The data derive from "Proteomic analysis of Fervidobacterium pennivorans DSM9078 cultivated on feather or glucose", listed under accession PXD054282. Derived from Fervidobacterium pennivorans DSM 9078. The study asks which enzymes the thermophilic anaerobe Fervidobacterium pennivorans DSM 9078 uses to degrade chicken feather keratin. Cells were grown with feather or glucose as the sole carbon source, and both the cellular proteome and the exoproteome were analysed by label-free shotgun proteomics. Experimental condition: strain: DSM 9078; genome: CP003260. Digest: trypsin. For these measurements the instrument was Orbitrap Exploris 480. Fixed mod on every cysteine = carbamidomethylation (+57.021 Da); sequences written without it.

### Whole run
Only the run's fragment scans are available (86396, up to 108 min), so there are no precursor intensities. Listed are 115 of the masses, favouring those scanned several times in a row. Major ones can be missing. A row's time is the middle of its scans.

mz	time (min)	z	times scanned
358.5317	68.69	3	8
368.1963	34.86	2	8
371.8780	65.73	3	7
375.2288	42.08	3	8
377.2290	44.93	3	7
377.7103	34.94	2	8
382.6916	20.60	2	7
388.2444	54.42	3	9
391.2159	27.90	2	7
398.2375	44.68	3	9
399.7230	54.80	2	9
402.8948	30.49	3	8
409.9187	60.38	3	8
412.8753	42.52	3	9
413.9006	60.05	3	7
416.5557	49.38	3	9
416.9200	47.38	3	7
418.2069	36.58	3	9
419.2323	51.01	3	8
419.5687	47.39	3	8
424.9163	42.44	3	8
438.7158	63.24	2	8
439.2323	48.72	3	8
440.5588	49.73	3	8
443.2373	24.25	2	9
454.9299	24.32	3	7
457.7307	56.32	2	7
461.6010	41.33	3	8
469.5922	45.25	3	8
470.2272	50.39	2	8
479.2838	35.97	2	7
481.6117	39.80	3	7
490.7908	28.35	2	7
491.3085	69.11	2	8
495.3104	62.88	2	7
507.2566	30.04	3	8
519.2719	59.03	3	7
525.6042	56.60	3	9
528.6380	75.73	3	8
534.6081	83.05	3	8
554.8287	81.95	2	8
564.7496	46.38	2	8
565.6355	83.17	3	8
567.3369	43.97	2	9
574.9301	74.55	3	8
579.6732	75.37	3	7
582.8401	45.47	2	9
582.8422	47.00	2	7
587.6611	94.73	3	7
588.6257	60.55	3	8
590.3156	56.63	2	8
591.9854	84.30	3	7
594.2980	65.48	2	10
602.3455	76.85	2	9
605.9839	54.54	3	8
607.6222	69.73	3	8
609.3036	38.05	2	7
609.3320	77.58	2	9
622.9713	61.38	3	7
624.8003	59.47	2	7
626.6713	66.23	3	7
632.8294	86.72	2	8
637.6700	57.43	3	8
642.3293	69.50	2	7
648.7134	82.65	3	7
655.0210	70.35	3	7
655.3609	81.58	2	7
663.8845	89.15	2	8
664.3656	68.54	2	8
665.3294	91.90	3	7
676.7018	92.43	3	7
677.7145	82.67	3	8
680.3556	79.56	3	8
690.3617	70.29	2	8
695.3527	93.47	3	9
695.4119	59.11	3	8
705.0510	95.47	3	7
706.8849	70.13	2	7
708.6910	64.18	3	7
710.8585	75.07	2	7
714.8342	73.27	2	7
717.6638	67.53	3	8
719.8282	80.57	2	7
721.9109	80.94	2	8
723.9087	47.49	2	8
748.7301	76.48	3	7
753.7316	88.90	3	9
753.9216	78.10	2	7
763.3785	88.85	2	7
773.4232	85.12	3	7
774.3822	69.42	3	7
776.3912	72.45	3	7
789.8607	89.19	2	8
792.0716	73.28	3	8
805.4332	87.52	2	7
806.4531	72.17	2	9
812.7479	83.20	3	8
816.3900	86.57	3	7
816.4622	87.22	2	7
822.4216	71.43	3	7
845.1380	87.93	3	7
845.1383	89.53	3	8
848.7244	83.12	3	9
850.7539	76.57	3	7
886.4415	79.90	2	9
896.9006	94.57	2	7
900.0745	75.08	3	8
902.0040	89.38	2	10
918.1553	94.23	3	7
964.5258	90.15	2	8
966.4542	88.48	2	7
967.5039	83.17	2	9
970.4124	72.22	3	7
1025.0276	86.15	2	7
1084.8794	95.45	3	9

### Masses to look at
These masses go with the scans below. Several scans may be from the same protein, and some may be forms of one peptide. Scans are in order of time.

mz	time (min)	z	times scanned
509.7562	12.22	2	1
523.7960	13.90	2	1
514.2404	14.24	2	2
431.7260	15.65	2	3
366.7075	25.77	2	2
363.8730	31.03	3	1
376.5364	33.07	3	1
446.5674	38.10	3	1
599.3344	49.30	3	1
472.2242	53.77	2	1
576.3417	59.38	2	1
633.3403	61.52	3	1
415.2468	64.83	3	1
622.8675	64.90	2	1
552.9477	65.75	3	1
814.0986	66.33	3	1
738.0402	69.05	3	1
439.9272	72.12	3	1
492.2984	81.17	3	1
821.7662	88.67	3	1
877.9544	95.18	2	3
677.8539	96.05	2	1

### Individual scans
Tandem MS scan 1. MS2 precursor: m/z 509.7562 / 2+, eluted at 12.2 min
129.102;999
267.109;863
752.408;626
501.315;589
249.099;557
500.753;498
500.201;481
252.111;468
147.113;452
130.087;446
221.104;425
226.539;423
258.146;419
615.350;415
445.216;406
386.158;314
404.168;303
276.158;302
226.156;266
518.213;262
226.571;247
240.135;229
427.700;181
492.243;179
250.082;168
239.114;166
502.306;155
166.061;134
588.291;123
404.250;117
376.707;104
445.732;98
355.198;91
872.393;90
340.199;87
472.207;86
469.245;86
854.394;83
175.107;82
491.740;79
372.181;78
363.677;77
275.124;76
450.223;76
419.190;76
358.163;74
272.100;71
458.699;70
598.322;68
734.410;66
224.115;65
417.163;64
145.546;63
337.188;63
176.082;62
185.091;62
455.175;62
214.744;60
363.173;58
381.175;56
Putative peptide: EHHNPKEK
Estimated confidence: 99%
Other candidates: none in contention
Fragment ions: 129.102 = y1-H2O | 130.087 = y1-NH3 | 147.113 = y1 | 224.115 = internal HN-CO | 226.156 = internal PK | 239.114 = a2 | 249.099 = b2-H2O | 252.111 = internal HN | 258.146 = y2-H2O | 267.109 = b2 | 275.124 = internal HH | 276.158 = y2 | 337.188 = internal PKE-H2O | 340.199 = internal NPK | 355.198 = internal PKE | 372.181 = b6^2+ | 376.707 = y6^2+ | 386.158 = b3-H2O | 404.168 = b3 | 404.250 = y3 | 427.700 = b7-H2O^2+ | 469.245 = internal NPKE | 500.201 = b4-H2O | 500.753 = parent-H2O^2+ | 518.213 = b4 | 598.322 = y5-NH3 | 615.350 = y5 | 752.408 = y6 | 854.394 = b7-H2O

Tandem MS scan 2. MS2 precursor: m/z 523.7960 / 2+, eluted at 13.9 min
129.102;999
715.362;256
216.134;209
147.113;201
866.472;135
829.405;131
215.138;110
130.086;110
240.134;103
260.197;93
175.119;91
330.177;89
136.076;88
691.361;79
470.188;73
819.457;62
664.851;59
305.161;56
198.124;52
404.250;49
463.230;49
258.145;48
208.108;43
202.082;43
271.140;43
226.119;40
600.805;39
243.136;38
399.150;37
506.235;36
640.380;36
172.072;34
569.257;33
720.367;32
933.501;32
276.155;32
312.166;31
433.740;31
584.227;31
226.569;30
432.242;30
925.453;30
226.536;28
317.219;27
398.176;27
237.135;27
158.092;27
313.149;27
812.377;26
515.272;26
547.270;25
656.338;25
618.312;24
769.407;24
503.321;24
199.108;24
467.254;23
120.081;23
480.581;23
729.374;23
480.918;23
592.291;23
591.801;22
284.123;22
Putative peptide: INKTNTDIK
Estimated confidence: 70%
Other candidates: IELTRGTEK [15%]
Fragment ions, taking the likeliest candidate: 129.102 = y1-H2O | 130.086 = y1-NH3 | 147.113 = y1 | 260.197 = y2 | 467.254 = y8^2+ | 691.361 = y6 | 819.457 = y7 | 933.501 = y8

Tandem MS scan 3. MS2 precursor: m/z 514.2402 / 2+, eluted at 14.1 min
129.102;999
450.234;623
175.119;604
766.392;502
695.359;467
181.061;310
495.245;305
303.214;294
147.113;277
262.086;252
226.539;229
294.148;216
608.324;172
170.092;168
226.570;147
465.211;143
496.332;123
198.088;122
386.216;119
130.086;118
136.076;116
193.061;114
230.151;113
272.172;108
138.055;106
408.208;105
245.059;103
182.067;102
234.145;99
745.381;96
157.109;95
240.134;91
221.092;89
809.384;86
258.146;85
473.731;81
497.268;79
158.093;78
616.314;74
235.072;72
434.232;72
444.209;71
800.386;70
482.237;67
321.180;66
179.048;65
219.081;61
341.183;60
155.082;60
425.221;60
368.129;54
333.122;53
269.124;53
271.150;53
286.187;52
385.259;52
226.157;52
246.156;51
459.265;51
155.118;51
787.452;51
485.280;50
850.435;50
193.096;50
Putative peptide: NM(ox)ASLSSSSK
Estimated confidence: 99%
Other candidates: none in contention
Fragment ions: 129.102 = y1-H2O | 130.086 = y1-NH3 | 147.113 = y1 | 198.088 = b2-CH4SO | 234.145 = y2 | 245.059 = b2-NH3 | 262.086 = b2 | 269.124 = b3-CH4SO | 321.180 = y3 | 333.122 = b3 | 408.208 = y4 | 495.245 = y5 | 608.324 = y6 | 695.359 = y7 | 766.392 = y8

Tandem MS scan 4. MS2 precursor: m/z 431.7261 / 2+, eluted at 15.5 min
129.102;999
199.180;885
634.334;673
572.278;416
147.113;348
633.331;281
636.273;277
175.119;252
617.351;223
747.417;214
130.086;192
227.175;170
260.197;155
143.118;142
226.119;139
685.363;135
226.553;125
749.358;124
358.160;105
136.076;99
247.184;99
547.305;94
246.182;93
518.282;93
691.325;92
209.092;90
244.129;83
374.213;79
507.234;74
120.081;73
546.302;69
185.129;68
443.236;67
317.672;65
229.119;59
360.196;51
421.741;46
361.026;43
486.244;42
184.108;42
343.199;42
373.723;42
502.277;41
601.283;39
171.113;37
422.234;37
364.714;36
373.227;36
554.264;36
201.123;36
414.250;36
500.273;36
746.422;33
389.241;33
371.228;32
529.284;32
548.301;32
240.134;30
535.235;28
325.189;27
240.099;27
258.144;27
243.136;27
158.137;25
Putative peptide: IIEM(ox)GQR
Estimated confidence: 99%
Other candidates: none in contention
Fragment ions: 175.119 = y1 | 199.180 = a2 | 227.175 = b2 | 360.196 = y3 | 443.236 = y4-CH4SO | 507.234 = y4 | 572.278 = y5-CH4SO | 636.273 = y5 | 685.363 = y6-CH4SO | 749.358 = y6
Looks chimeric with: DKVEEIK (2+), giving 147.113 = y1 | 244.129 = b2 | 260.197 = y2 | 343.199 = b3 | 389.241 = y3 | 518.282 = y4 | 601.283 = b5 | 617.351 = y5

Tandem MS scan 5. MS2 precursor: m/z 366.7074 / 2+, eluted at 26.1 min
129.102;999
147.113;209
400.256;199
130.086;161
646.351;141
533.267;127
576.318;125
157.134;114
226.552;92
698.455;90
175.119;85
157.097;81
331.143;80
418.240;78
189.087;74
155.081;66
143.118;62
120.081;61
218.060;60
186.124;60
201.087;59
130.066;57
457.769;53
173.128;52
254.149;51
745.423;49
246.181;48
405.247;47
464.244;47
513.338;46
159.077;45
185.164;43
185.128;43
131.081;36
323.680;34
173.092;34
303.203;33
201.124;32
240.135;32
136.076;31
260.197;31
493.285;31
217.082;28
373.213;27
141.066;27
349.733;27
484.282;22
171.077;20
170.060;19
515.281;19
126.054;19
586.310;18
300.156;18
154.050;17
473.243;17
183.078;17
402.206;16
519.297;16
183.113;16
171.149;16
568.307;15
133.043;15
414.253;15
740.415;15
Putative peptide: GVGCLVK
Estimated confidence: 90%
Other candidates: none in contention
Fragment ions: 129.102 = a2 | 130.086 = y1-NH3 | 133.043 = imm(C(cam)) | 147.113 = y1 | 157.097 = b2 | 186.124 = a3 | 246.181 = y2 | 331.143 = internal GCL | 519.297 = y4 | 576.318 = y5
Looks chimeric with: LASEGKLPGVK (3+), giving 185.128 = b2 | 303.203 = y3 | 400.256 = y4 | 513.338 = y5 | 698.455 = y7

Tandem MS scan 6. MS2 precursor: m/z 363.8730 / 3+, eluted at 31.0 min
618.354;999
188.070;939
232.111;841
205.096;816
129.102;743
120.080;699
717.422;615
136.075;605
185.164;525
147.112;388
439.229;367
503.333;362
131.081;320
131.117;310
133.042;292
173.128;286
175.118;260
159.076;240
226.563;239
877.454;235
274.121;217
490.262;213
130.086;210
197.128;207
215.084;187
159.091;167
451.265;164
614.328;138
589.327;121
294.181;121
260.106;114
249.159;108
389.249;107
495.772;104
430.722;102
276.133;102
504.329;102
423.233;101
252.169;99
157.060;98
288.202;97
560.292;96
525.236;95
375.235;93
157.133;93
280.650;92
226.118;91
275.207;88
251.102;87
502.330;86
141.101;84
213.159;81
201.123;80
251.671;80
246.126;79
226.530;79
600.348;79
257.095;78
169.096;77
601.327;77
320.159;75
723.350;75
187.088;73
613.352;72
Putative peptide: VLCVDSLRK
Estimated confidence: 99%
Other candidates: none in contention
Fragment ions: 129.102 = y1-H2O | 130.086 = y1-NH3 | 133.042 = imm(C(cam)) | 147.112 = y1 | 185.164 = a2 | 213.159 = b2 | 252.169 = y4^2+ | 430.722 = y7-NH3^2+ | 439.229 = y7^2+ | 495.772 = y8^2+ | 503.333 = y4 | 600.348 = y5-H2O | 601.327 = y5-NH3 | 618.354 = y5 | 717.422 = y6 | 877.454 = y7

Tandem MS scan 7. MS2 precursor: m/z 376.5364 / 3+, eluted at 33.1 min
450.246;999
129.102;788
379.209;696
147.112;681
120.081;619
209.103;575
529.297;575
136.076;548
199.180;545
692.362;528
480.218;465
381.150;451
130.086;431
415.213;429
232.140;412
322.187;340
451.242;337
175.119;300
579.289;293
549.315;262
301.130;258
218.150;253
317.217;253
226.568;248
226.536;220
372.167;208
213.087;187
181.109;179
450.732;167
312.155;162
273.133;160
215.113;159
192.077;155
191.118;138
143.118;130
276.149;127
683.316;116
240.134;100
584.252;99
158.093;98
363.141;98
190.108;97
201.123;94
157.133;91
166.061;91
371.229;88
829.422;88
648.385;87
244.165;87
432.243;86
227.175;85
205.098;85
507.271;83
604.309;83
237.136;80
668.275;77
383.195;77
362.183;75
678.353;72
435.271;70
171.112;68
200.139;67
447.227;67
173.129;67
Putative peptide: NEHVVVAFGR
Estimated confidence: 99%
Other candidates: none in contention
Fragment ions: 120.081 = imm(F) | 158.093 = y1-NH3 | 175.119 = y1 | 190.108 = y3^2+ | 215.113 = y2-NH3 | 232.140 = y2 | 362.183 = y3-NH3 | 363.141 = b3-H2O | 379.209 = y3 | 381.150 = b3 | 450.246 = y4 | 480.218 = b4 | 549.315 = y5 | 579.289 = b5 | 648.385 = y6 | 678.353 = b6
Looks chimeric with: LLAHYPDVAK (3+), giving 147.112 = y1 | 218.150 = y2 | 227.175 = b2 | 317.217 = y3 | 432.243 = y4 | 435.271 = b4 | 529.297 = y5 | 692.362 = y6 | 829.422 = y7

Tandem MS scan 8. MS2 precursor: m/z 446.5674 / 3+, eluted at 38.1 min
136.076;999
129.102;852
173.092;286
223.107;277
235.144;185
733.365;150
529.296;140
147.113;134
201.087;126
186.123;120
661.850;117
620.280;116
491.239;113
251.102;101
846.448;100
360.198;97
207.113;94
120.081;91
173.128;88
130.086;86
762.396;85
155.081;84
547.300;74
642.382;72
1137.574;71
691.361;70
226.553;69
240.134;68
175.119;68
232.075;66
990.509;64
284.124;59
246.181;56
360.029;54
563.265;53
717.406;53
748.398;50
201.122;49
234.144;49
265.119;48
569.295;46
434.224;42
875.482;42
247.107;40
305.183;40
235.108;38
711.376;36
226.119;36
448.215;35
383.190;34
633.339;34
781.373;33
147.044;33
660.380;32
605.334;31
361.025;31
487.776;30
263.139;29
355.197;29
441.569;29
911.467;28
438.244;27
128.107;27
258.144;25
Putative peptide: YAEKIIEMGQR
Estimated confidence: 99%
Other candidates: none in contention
Fragment ions: 136.076 = imm(Y) | 175.119 = y1 | 207.113 = a2 | 235.108 = b2 | 360.198 = y3 | 487.776 = y8^2+ | 491.239 = y4 | 605.334 = b5 | 620.280 = y5 | 733.365 = y6 | 846.448 = y7

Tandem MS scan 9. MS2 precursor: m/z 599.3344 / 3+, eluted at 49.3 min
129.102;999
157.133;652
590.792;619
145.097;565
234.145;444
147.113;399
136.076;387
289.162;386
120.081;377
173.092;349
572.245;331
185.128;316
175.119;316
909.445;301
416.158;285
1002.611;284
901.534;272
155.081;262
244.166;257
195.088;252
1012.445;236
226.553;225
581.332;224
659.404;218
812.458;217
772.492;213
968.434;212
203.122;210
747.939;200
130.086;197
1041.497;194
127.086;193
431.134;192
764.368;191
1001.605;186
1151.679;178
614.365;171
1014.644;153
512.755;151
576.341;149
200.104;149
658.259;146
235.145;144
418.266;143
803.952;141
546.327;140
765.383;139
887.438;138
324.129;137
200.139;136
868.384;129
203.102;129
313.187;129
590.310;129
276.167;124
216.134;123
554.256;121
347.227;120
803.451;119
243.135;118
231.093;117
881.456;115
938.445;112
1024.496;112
Putative peptide: ATETNKHLEILQALSK
Estimated confidence: 99%
Other candidates: none in contention
Fragment ions: 129.102 = y1-H2O | 130.086 = y1-NH3 | 145.097 = a2 | 147.113 = y1 | 155.081 = b2-H2O | 173.092 = b2 | 216.134 = y2-H2O | 234.145 = y2 | 313.187 = internal LQA | 347.227 = y3 | 418.266 = y4 | 512.755 = b9^2+ | 546.327 = y5 | 576.341 = y10^2+ | 659.404 = y6 | 747.939 = y13^2+ | 764.368 = b7-H2O | 772.492 = y7 | 803.451 = y14-H2O^2+ | 803.952 = y14-H2O^2+ isotope | 812.458 = y14^2+ | 901.534 = y8 | 1151.679 = y10

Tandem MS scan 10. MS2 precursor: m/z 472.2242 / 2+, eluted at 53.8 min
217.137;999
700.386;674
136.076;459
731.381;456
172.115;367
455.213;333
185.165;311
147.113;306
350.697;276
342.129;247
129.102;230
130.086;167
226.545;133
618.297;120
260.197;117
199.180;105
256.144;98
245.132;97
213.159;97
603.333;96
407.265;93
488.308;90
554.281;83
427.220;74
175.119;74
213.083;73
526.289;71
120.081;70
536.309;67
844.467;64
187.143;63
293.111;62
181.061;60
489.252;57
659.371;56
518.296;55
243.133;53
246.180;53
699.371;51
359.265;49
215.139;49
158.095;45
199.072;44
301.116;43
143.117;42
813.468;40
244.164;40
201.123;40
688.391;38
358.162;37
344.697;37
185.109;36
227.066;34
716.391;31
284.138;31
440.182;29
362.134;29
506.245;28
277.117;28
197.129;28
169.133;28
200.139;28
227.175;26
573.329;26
Putative peptide: EDYEFLK
Estimated confidence: 99%
Other candidates: none in contention
Fragment ions: 120.081 = imm(F) | 129.102 = y1-H2O | 130.086 = y1-NH3 | 136.076 = imm(Y) | 147.113 = y1 | 227.066 = b2-H2O | 260.197 = y2 | 407.265 = y3 | 518.296 = y4-H2O | 536.309 = y4 | 699.371 = y5
Looks chimeric with: MLPDELVK (2+), giving 245.132 = b2 | 246.180 = y2 | 359.265 = y3 | 488.308 = y4 | 603.333 = y5 | 700.386 = y6 | 813.468 = y7

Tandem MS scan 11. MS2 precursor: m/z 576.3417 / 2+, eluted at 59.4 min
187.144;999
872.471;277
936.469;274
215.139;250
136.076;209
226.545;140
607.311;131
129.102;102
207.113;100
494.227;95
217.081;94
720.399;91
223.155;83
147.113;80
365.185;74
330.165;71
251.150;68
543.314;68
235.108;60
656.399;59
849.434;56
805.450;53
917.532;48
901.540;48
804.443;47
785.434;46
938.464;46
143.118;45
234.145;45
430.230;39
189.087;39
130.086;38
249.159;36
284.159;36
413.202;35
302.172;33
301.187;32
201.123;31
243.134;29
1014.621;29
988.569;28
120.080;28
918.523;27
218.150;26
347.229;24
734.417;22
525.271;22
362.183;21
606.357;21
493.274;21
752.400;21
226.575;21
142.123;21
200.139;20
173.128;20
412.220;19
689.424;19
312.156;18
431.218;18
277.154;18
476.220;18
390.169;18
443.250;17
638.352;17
Against scan 9, the neutral mass is about 644.31 Da lighter. The peaks in common include scan 9's y1, y2, y3 and y8.
Putative peptide: HLEILQALSK
Estimated confidence: 90%
Other candidates: none in contention
Fragment ions: 129.102 = y1-H2O | 130.086 = y1-NH3 | 147.113 = y1 | 223.155 = a2 | 234.145 = y2 | 251.150 = b2 | 347.229 = y3 | 362.183 = b3-H2O | 493.274 = b4 | 606.357 = b5 | 734.417 = b6 | 805.450 = b7 | 901.540 = y8 | 918.523 = b8 | 1014.621 = y9
Looks chimeric with: TLSEIIEM(ox)AK (2+), giving 215.139 = b2 | 218.150 = y2 | 302.172 = b3 | 365.185 = y3 | 494.227 = y4 | 607.311 = y5 | 720.399 = y6 | 849.434 = y7 | 936.469 = y8

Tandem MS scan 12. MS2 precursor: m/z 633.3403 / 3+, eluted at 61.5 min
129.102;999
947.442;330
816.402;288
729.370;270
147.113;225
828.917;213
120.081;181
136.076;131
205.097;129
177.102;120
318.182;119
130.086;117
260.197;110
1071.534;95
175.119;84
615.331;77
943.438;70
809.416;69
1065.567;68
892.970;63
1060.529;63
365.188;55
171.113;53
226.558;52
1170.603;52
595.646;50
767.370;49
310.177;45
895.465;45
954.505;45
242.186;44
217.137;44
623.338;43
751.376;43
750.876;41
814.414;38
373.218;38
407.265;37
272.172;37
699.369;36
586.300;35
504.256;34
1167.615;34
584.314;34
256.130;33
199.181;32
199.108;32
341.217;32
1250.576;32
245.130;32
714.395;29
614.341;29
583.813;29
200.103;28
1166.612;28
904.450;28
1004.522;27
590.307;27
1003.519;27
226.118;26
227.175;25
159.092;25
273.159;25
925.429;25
Compared with scan 10, this peptide measures about 954.57 Da heavier. The peaks in common include scan 10's y1, y2, y3 and y5.
Putative peptide: IKGVGCLVKEDYEFLK
Estimated confidence: 99%
Other candidates: none in contention
Fragment ions: 120.081 = imm(F) | 129.102 = y1-H2O | 130.086 = y1-NH3 | 136.076 = imm(Y) | 147.113 = y1 | 242.186 = b2 | 260.197 = y2 | 407.265 = y3 | 595.646 = y15^3+ | 615.331 = b6 | 699.369 = y5 | 750.876 = y12^2+ | 751.376 = y12^2+ isotope | 828.917 = y14^2+ | 892.970 = y15^2+ | 925.429 = y7-H2O | 943.438 = y7 | 1071.534 = y8 | 1170.603 = y9
Looks chimeric with: GFIMSPQMTPR (2+), giving 175.119 = y1 | 205.097 = b2 | 272.172 = y2 | 318.182 = b3 | 373.218 = y3 | 504.256 = y4 | 729.370 = y6 | 816.402 = y7 | 947.442 = y8 | 1060.529 = y9

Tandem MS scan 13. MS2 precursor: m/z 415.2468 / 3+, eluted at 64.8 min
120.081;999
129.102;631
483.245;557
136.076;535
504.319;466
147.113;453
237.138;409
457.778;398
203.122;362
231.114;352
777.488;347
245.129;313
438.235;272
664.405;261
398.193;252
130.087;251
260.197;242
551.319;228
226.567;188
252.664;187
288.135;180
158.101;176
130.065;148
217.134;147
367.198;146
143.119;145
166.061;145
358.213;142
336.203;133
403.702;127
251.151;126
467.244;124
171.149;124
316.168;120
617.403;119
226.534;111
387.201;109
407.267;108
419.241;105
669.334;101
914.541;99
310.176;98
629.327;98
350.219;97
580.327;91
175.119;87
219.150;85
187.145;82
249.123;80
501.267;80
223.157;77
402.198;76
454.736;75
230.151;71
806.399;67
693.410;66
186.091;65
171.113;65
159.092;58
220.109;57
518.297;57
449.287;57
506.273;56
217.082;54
Putative peptide: MVVHLLLAGYK
Estimated confidence: 99%
Other candidates: none in contention
Fragment ions: 129.102 = y1-H2O | 130.087 = y1-NH3 | 136.076 = imm(Y) | 147.113 = y1 | 203.122 = a2 | 231.114 = b2 | 310.176 = y2 | 336.203 = internal VVH | 350.219 = internal VHL | 367.198 = y3 | 438.235 = y4 | 449.287 = internal VVHL | 457.778 = y8^2+ | 467.244 = b4 | 551.319 = y5 | 580.327 = b5 | 664.405 = y6 | 693.410 = b6 | 777.488 = y7 | 914.541 = y8
Looks chimeric with: TKDGVQLPFLK (3+), giving 230.151 = b2 | 260.197 = y2 | 402.198 = b4 | 407.267 = y3 | 501.267 = b5 | 504.319 = y4 | 617.403 = y5 | 629.327 = b6

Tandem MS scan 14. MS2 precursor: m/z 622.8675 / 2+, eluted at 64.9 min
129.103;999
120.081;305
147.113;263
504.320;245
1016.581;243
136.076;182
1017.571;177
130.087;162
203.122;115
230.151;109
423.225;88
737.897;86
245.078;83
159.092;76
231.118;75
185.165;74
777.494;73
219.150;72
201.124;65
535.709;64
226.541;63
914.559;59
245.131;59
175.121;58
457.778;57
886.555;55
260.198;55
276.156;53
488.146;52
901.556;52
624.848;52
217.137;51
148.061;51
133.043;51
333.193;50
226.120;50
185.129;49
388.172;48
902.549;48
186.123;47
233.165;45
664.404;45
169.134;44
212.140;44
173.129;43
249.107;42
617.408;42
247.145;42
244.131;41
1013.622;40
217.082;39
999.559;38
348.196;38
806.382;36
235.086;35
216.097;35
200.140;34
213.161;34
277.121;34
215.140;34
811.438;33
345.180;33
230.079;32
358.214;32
Putative peptide: MVVHLLLAGYK at M+1
Estimated confidence: 99%
Other candidates: none in contention
Fragment ions: 129.103 = y1-H2O | 130.087 = y1-NH3 | 136.076 = imm(Y) | 147.113 = y1 | 203.122 = a2 | 231.118 = b2 | 457.778 = y8^2+ | 664.404 = y6 | 777.494 = y7 | 914.559 = y8 | 1013.622 = y9

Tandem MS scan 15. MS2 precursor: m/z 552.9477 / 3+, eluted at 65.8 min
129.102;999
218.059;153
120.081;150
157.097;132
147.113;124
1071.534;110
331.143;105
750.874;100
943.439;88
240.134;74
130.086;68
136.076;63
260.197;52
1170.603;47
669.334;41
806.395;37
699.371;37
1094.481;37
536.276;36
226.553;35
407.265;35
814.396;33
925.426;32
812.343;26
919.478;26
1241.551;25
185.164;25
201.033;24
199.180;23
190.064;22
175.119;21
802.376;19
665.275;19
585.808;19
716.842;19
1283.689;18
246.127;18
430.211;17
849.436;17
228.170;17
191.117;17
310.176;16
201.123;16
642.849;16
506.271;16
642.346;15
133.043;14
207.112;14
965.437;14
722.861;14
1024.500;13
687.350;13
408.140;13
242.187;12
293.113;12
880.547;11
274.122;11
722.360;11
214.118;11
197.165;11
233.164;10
Compared with scan 12, the neutral mass is about 241.18 Da lighter. Recurring here: scan 12's y1, y2, y3, y5, y7, y8, y9 and y12^2+.
Putative peptide: GVGCLVKEDYEFLK
Estimated confidence: 99%
Other candidates: none in contention
Fragment ions: 120.081 = imm(F) | 129.102 = a2 | 130.086 = y1-NH3 | 133.043 = imm(C(cam)) | 136.076 = imm(Y) | 147.113 = y1 | 157.097 = b2 | 190.064 = internal GC-CO | 214.118 = b3 | 218.059 = internal GC | 228.170 = internal VK | 242.187 = y2-H2O | 246.127 = internal CL-CO | 260.197 = y2 | 274.122 = internal CL | 293.113 = internal YE | 331.143 = internal GCL | 407.265 = y3 | 408.140 = internal EDY | 430.211 = internal VGCL | 536.276 = y8^2+ | 585.808 = y9^2+ | 642.346 = y10^2+ | 642.849 = y10^2+ isotope | 699.371 = y5 | 722.360 = y11^2+ | 722.861 = y11^2+ isotope | 750.874 = y12^2+ | 814.396 = y6 | 925.426 = y7-H2O | 943.439 = y7 | 1071.534 = y8 | 1170.603 = y9 | 1283.689 = y10

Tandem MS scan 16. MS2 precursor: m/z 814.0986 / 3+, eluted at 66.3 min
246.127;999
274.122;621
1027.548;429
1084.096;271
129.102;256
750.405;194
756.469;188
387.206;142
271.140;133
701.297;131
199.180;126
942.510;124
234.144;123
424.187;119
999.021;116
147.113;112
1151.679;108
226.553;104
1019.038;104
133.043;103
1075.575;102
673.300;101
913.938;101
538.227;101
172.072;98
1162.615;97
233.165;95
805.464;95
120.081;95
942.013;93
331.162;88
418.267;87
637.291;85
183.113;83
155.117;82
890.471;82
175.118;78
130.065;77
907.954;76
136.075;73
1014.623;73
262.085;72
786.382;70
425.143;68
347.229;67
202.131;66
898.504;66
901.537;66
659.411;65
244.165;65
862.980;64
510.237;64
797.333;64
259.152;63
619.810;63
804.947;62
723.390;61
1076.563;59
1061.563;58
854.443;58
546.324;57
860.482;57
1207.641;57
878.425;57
Compared with scan 9, this peptide measures about 644.29 Da heavier. Recurring here: scan 9's y1, y2, y3, y4, y5, y6, y8 and y10. Shifted by that mass, divided by the ion's charge: that scan's y10^2+ to 898.504 (y16^2+ here).
Putative peptide: CLIGNSATETNKHLEILQALSK
Estimated confidence: 99%
Other candidates: none in contention
Fragment ions: 129.102 = y1-H2O | 133.043 = a1 | 147.113 = y1 | 172.072 = internal GN | 234.144 = y2 | 246.127 = a2 | 274.122 = b2 | 347.229 = y3 | 387.206 = b3 | 418.267 = y4 | 546.324 = y5 | 659.411 = y6 | 862.980 = y15^2+ | 898.504 = y16^2+ | 901.537 = y8 | 942.013 = y17^2+ | 942.510 = y17^2+ isotope | 1014.623 = y9 | 1019.038 = y19-NH3^2+ | 1027.548 = y19^2+ | 1075.575 = y20-NH3^2+ | 1084.096 = y20^2+ | 1151.679 = y10

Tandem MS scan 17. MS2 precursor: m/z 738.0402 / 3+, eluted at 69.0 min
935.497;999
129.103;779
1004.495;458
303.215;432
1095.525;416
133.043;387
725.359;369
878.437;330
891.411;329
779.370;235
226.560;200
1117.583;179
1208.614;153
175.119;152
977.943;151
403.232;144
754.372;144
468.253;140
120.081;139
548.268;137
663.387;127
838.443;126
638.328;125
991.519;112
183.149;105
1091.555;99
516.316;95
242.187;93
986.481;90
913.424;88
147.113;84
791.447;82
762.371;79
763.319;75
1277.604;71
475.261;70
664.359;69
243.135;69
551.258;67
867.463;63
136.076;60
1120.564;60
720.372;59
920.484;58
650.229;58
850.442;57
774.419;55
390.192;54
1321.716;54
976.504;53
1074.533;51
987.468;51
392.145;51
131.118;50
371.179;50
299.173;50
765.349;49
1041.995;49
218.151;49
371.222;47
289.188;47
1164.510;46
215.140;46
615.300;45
Putative peptide: LKEEDFEIICPLSYGDKR
Estimated confidence: 90%
Other candidates: none in contention
Fragment ions: 120.081 = imm(F) | 133.043 = imm(C(cam)) | 136.076 = imm(Y) | 175.119 = y1 | 215.140 = internal EI-CO | 242.187 = b2 | 243.135 = internal EI | 303.215 = y2 | 371.179 = internal ICP | 392.145 = internal EDF | 468.253 = y8^2+ | 475.261 = y4 | 548.268 = y9^2+ | 615.300 = b5 | 638.328 = y5 | 725.359 = y6 | 762.371 = b6 | 838.443 = y7 | 891.411 = b7 | 935.497 = y8 | 976.504 = a8 | 986.481 = b8-H2O | 987.468 = b8-NH3 | 1004.495 = b8 | 1095.525 = y9 | 1117.583 = b9 | 1208.614 = y10 | 1277.604 = b10
Looks chimeric with: LGEHNIDVLEGNEQFINAAK (3+), giving 147.113 = y1 | 218.151 = y2 | 289.188 = y3 | 403.232 = y4 | 516.316 = y5 | 551.258 = b5 | 663.387 = y6 | 779.370 = b7 | 791.447 = y7 | 878.437 = b8 | 920.484 = y8 | 991.519 = b9 | 1091.555 = y10 | 1120.564 = b10

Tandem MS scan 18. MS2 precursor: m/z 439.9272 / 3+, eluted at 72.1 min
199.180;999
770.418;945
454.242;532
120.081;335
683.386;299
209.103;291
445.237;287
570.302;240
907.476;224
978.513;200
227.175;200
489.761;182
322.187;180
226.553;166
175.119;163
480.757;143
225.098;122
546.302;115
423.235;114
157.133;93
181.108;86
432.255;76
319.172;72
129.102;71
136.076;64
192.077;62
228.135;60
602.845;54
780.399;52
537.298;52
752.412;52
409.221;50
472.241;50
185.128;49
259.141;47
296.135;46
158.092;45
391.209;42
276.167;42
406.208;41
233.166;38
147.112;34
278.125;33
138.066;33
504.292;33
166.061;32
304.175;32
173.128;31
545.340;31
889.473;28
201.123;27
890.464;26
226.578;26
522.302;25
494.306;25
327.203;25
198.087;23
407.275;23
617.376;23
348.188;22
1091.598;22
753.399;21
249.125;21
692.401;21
Putative peptide: LIIAHSLFFTR
Estimated confidence: 99%
Other candidates: none in contention
Fragment ions: 120.081 = imm(F) | 157.133 = internal IA-CO | 158.092 = y1-NH3 | 173.128 = internal SL-CO | 175.119 = y1 | 181.108 = internal AH-CO | 185.128 = internal IA | 199.180 = a2 | 201.123 = internal SL | 209.103 = internal AH | 225.098 = internal HS | 227.175 = b2 | 249.125 = internal FT | 259.141 = y2-NH3 | 276.167 = y2 | 278.125 = internal AHS-H2O | 296.135 = internal AHS | 322.187 = internal IAH | 348.188 = internal SLF | 406.208 = y3-NH3 | 409.221 = internal IAHS | 423.235 = y3 | 445.237 = y7-H2O^2+ | 454.242 = y7^2+ | 480.757 = y8-H2O^2+ | 489.761 = y8^2+ | 537.298 = y9-H2O^2+ | 546.302 = y9^2+ | 570.302 = y4 | 602.845 = y10^2+ | 617.376 = b6-H2O | 683.386 = y5 | 752.412 = y6-H2O | 753.399 = y6-NH3 | 770.418 = y6 | 889.473 = y7-H2O | 907.476 = y7 | 978.513 = y8 | 1091.598 = y9

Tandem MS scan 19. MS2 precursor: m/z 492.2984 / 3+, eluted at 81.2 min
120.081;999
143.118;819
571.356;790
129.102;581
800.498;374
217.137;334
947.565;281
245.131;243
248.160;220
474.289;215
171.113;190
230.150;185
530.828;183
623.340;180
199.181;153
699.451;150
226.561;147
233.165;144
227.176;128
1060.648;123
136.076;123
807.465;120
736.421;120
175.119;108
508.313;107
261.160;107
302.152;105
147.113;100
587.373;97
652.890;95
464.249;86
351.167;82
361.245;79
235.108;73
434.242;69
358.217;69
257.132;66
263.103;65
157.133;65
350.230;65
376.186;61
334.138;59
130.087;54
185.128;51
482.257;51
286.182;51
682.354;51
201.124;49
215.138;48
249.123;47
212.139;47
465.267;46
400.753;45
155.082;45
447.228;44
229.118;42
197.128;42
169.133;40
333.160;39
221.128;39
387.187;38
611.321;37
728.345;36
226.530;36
Putative peptide: GLMLLFTKPSVLR
Estimated confidence: 99%
Other candidates: none in contention
Fragment ions: 120.081 = imm(F) | 143.118 = a2 | 171.113 = b2 | 175.119 = y1 | 199.181 = internal LL-CO | 212.139 = internal TK-H2O | 217.137 = internal LM-CO | 221.128 = internal FT-CO | 227.176 = internal LL | 230.150 = internal TK | 233.165 = internal LF-CO | 245.131 = internal LM | 249.123 = internal FT | 261.160 = internal LF | 286.182 = y5^2+ | 302.152 = b3 | 350.230 = y6^2+ | 358.217 = internal LML | 400.753 = y7^2+ | 474.289 = y8^2+ | 530.828 = y9^2+ | 571.356 = y5 | 587.373 = y10^2+ | 652.890 = y11^2+ | 699.451 = y6 | 800.498 = y7 | 947.565 = y8 | 1060.648 = y9

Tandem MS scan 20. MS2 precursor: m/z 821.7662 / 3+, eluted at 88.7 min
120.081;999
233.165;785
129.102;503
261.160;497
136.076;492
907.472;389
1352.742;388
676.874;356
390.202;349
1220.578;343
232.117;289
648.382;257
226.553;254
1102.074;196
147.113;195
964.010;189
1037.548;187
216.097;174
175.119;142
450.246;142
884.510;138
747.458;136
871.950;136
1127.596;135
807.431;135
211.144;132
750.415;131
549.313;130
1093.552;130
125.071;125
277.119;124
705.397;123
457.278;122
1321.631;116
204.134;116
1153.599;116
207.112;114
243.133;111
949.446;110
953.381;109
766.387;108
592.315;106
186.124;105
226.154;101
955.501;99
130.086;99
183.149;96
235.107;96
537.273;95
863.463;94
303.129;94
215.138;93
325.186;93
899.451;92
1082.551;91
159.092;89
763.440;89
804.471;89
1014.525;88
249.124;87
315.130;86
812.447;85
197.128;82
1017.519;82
Relative to scan 7, the neutral mass is about 1335.69 Da heavier. The peaks in common include scan 7's y1, y4, y5 and y6.
Putative peptide: FLEFLAENFPKNEHVVVAFGR
Estimated confidence: 99%
Other candidates: none in contention
Fragment ions: 120.081 = imm(F) | 175.119 = y1 | 215.138 = internal LE-CO | 226.154 = internal PK | 233.165 = a2 | 243.133 = internal LE | 249.124 = internal EF-CO | 261.160 = b2 | 277.119 = internal EF | 315.130 = internal AEN | 390.202 = b3 | 450.246 = y4 | 537.273 = b4 | 549.313 = y5 | 648.382 = y6 | 676.874 = y12^2+ | 747.458 = y7 | 750.415 = y13^2+ | 807.431 = y14^2+ | 871.950 = y15^2+ | 884.510 = y8 | 899.451 = b15-H2O^2+ | 907.472 = y16^2+ | 955.501 = y17-NH3^2+ | 964.010 = y17^2+ | 1037.548 = y18^2+ | 1102.074 = y19^2+ | 1127.596 = y10 | 1352.742 = y12

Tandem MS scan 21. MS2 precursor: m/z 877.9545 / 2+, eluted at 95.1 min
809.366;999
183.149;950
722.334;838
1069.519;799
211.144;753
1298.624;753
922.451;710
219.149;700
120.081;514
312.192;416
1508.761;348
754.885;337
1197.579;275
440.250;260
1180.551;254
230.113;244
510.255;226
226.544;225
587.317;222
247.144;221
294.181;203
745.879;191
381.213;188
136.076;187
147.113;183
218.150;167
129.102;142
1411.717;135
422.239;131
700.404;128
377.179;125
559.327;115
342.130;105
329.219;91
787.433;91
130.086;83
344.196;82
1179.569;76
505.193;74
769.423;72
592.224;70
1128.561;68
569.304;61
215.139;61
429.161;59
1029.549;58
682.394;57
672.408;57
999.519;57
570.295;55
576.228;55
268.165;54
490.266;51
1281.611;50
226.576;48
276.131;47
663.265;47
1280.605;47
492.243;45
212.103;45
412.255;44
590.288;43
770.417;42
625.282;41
Putative peptide: FVPLTQFLSPDEYAK
Estimated confidence: 99%
Other candidates: none in contention
Fragment ions: 120.081 = imm(F) | 129.102 = y1-H2O | 130.086 = y1-NH3 | 136.076 = imm(Y) | 147.113 = y1 | 183.149 = internal PL-CO | 211.144 = internal PL | 212.103 = internal TQ-H2O | 215.139 = internal LT | 218.150 = y2 | 219.149 = a2 | 230.113 = internal TQ | 247.144 = b2 | 294.181 = internal PLT-H2O | 312.192 = internal PLT | 342.130 = internal PDE | 344.196 = b3 | 377.179 = internal TQF | 381.213 = y3 | 429.161 = internal SPDE | 440.250 = internal PLTQ | 490.266 = internal LTQF | 492.243 = y4-H2O | 505.193 = internal PDEY | 510.255 = y4 | 576.228 = internal PDEYA | 587.317 = internal PLTQF | 590.288 = y10-H2O^2+ | 625.282 = y5 | 700.404 = internal PLTQFL | 722.334 = y6 | 745.879 = y13-H2O^2+ | 754.885 = y13^2+ | 809.366 = y7 | 922.451 = y8 | 1069.519 = y9 | 1179.569 = y10-H2O | 1180.551 = y10-NH3 | 1197.579 = y10 | 1280.605 = y11-H2O | 1281.611 = y11-H2O isotope | 1298.624 = y11 | 1411.717 = y12 | 1508.761 = y13

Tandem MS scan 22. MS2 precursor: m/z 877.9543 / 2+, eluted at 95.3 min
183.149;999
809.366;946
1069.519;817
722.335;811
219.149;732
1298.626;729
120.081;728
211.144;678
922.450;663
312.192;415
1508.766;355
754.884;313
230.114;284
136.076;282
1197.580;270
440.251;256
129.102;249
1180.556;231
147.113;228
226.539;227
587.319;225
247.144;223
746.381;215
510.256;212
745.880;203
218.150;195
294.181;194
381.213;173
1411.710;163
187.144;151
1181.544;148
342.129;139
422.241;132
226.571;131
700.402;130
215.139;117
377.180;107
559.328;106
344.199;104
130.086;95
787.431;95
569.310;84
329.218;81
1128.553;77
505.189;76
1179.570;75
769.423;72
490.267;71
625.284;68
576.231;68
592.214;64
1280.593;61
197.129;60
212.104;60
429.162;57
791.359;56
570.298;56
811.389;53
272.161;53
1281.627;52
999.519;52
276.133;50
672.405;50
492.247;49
The same precursor as scan 21 and at about the same time. Shared peaks include that scan's y7, y8, y9, y10, y11, y12, y13 and y13^2+.
Putative peptide: FVPLTQFLSPDEYAK
Estimated confidence: 99%
Other candidates: none in contention
Fragment ions: 120.081 = imm(F) | 129.102 = y1-H2O | 130.086 = y1-NH3 | 136.076 = imm(Y) | 147.113 = y1 | 183.149 = internal PL-CO | 187.144 = internal LT-CO | 197.129 = internal VP | 211.144 = internal PL | 212.104 = internal TQ-H2O | 215.139 = internal LT | 218.150 = y2 | 219.149 = a2 | 230.114 = internal TQ | 247.144 = b2 | 276.133 = internal QF | 294.181 = internal PLT-H2O | 312.192 = internal PLT | 342.129 = internal PDE | 344.199 = b3 | 377.180 = internal TQF | 381.213 = y3 | 429.162 = internal SPDE | 440.251 = internal PLTQ | 490.267 = internal LTQF | 492.247 = y4-H2O | 505.189 = internal PDEY | 510.256 = y4 | 576.231 = internal PDEYA | 587.319 = internal PLTQF | 625.284 = y5 | 700.402 = internal PLTQFL | 722.335 = y6 | 745.880 = y13-H2O^2+ | 746.381 = y13-H2O^2+ isotope | 754.884 = y13^2+ | 791.359 = y7-H2O | 809.366 = y7 | 922.450 = y8 | 1069.519 = y9 | 1179.570 = y10-H2O | 1180.556 = y10-NH3 | 1197.580 = y10 | 1298.626 = y11 | 1411.710 = y12 | 1508.766 = y13

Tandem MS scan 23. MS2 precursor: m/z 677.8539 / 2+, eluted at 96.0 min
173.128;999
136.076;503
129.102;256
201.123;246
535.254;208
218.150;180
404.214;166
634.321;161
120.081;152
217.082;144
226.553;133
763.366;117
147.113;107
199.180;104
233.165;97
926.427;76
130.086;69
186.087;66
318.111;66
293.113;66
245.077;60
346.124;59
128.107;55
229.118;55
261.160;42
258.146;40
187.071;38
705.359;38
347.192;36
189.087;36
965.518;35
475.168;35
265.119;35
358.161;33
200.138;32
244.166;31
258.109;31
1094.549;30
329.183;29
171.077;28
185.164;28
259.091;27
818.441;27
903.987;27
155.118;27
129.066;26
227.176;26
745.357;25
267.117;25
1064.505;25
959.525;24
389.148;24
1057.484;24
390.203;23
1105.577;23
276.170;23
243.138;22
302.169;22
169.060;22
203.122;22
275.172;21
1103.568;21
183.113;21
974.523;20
Putative peptide: FLEFLAENFPK
Estimated confidence: 99%
Other candidates: none in contention
Fragment ions: 120.081 = imm(F) | 129.102 = y1-H2O | 130.086 = y1-NH3 | 147.113 = y1 | 233.165 = a2 | 244.166 = y2 | 261.160 = b2 | 390.203 = b3 | 634.321 = y5 | 705.359 = y6 | 818.441 = y7 | 965.518 = y8 | 1094.549 = y9

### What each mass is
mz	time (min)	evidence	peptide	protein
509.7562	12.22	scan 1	EHHNPKEK	4-alpha-L-fucosyltransferase (Fuc4NAc transferase) (H9UCG3)
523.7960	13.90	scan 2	INKTNTDIK (uncertain)	4-alpha-L-fucosyltransferase (Fuc4NAc transferase) (H9UCG3), if the peptide is right
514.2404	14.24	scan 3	NM(ox)ASLSSSSK	4-alpha-L-fucosyltransferase (Fuc4NAc transferase) (H9UCG3)
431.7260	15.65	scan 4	IIEM(ox)GQR	4-alpha-L-fucosyltransferase (Fuc4NAc transferase) (H9UCG3)
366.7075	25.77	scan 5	GVGCLVK	4-alpha-L-fucosyltransferase (Fuc4NAc transferase) (H9UCG3)
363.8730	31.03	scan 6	VLCVDSLRK	4-alpha-L-fucosyltransferase (Fuc4NAc transferase) (H9UCG3)
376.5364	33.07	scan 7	NEHVVVAFGR	4-alpha-L-fucosyltransferase (Fuc4NAc transferase) (H9UCG3)
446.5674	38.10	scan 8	YAEKIIEMGQR	4-alpha-L-fucosyltransferase (Fuc4NAc transferase) (H9UCG3)
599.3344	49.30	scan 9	ATETNKHLEILQALSK	4-alpha-L-fucosyltransferase (Fuc4NAc transferase) (H9UCG3)
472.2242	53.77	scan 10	EDYEFLK	4-alpha-L-fucosyltransferase (Fuc4NAc transferase) (H9UCG3)
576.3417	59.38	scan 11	HLEILQALSK	4-alpha-L-fucosyltransferase (Fuc4NAc transferase) (H9UCG3)
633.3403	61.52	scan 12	IKGVGCLVKEDYEFLK	4-alpha-L-fucosyltransferase (Fuc4NAc transferase) (H9UCG3)
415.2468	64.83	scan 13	MVVHLLLAGYK	4-alpha-L-fucosyltransferase (Fuc4NAc transferase) (H9UCG3)
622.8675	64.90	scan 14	MVVHLLLAGYK at M+1	4-alpha-L-fucosyltransferase (Fuc4NAc transferase) (H9UCG3)
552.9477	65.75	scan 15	GVGCLVKEDYEFLK	4-alpha-L-fucosyltransferase (Fuc4NAc transferase) (H9UCG3)
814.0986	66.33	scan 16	CLIGNSATETNKHLEILQALSK	4-alpha-L-fucosyltransferase (Fuc4NAc transferase) (H9UCG3)
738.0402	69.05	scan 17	LKEEDFEIICPLSYGDKR	4-alpha-L-fucosyltransferase (Fuc4NAc transferase) (H9UCG3)
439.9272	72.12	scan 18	LIIAHSLFFTR	4-alpha-L-fucosyltransferase (Fuc4NAc transferase) (H9UCG3)
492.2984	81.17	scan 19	GLMLLFTKPSVLR	4-alpha-L-fucosyltransferase (Fuc4NAc transferase) (H9UCG3)
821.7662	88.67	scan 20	FLEFLAENFPKNEHVVVAFGR	4-alpha-L-fucosyltransferase (Fuc4NAc transferase) (H9UCG3)
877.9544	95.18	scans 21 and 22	FVPLTQFLSPDEYAK	4-alpha-L-fucosyltransferase (Fuc4NAc transferase) (H9UCG3)
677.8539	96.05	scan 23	FLEFLAENFPK	4-alpha-L-fucosyltransferase (Fuc4NAc transferase) (H9UCG3)

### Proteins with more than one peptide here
- Scans 1, 3, 4, 5, 6, 7, 8, 9, 10, 11, 12, 13, 14, 15, 16, 17, 18, 19, 20, 21, 22 and 23: 20 peptides of 4-alpha-L-fucosyltransferase (Fuc4NAc transferase) (Ferpe_1102, H9UCG3). These scans cover residues 1-11, 18-38, 53-61, 74-97, 115-122, 135-150, 178-187, 190-240 and 246-260 of its 358 residues. Scan 2 may belong here too.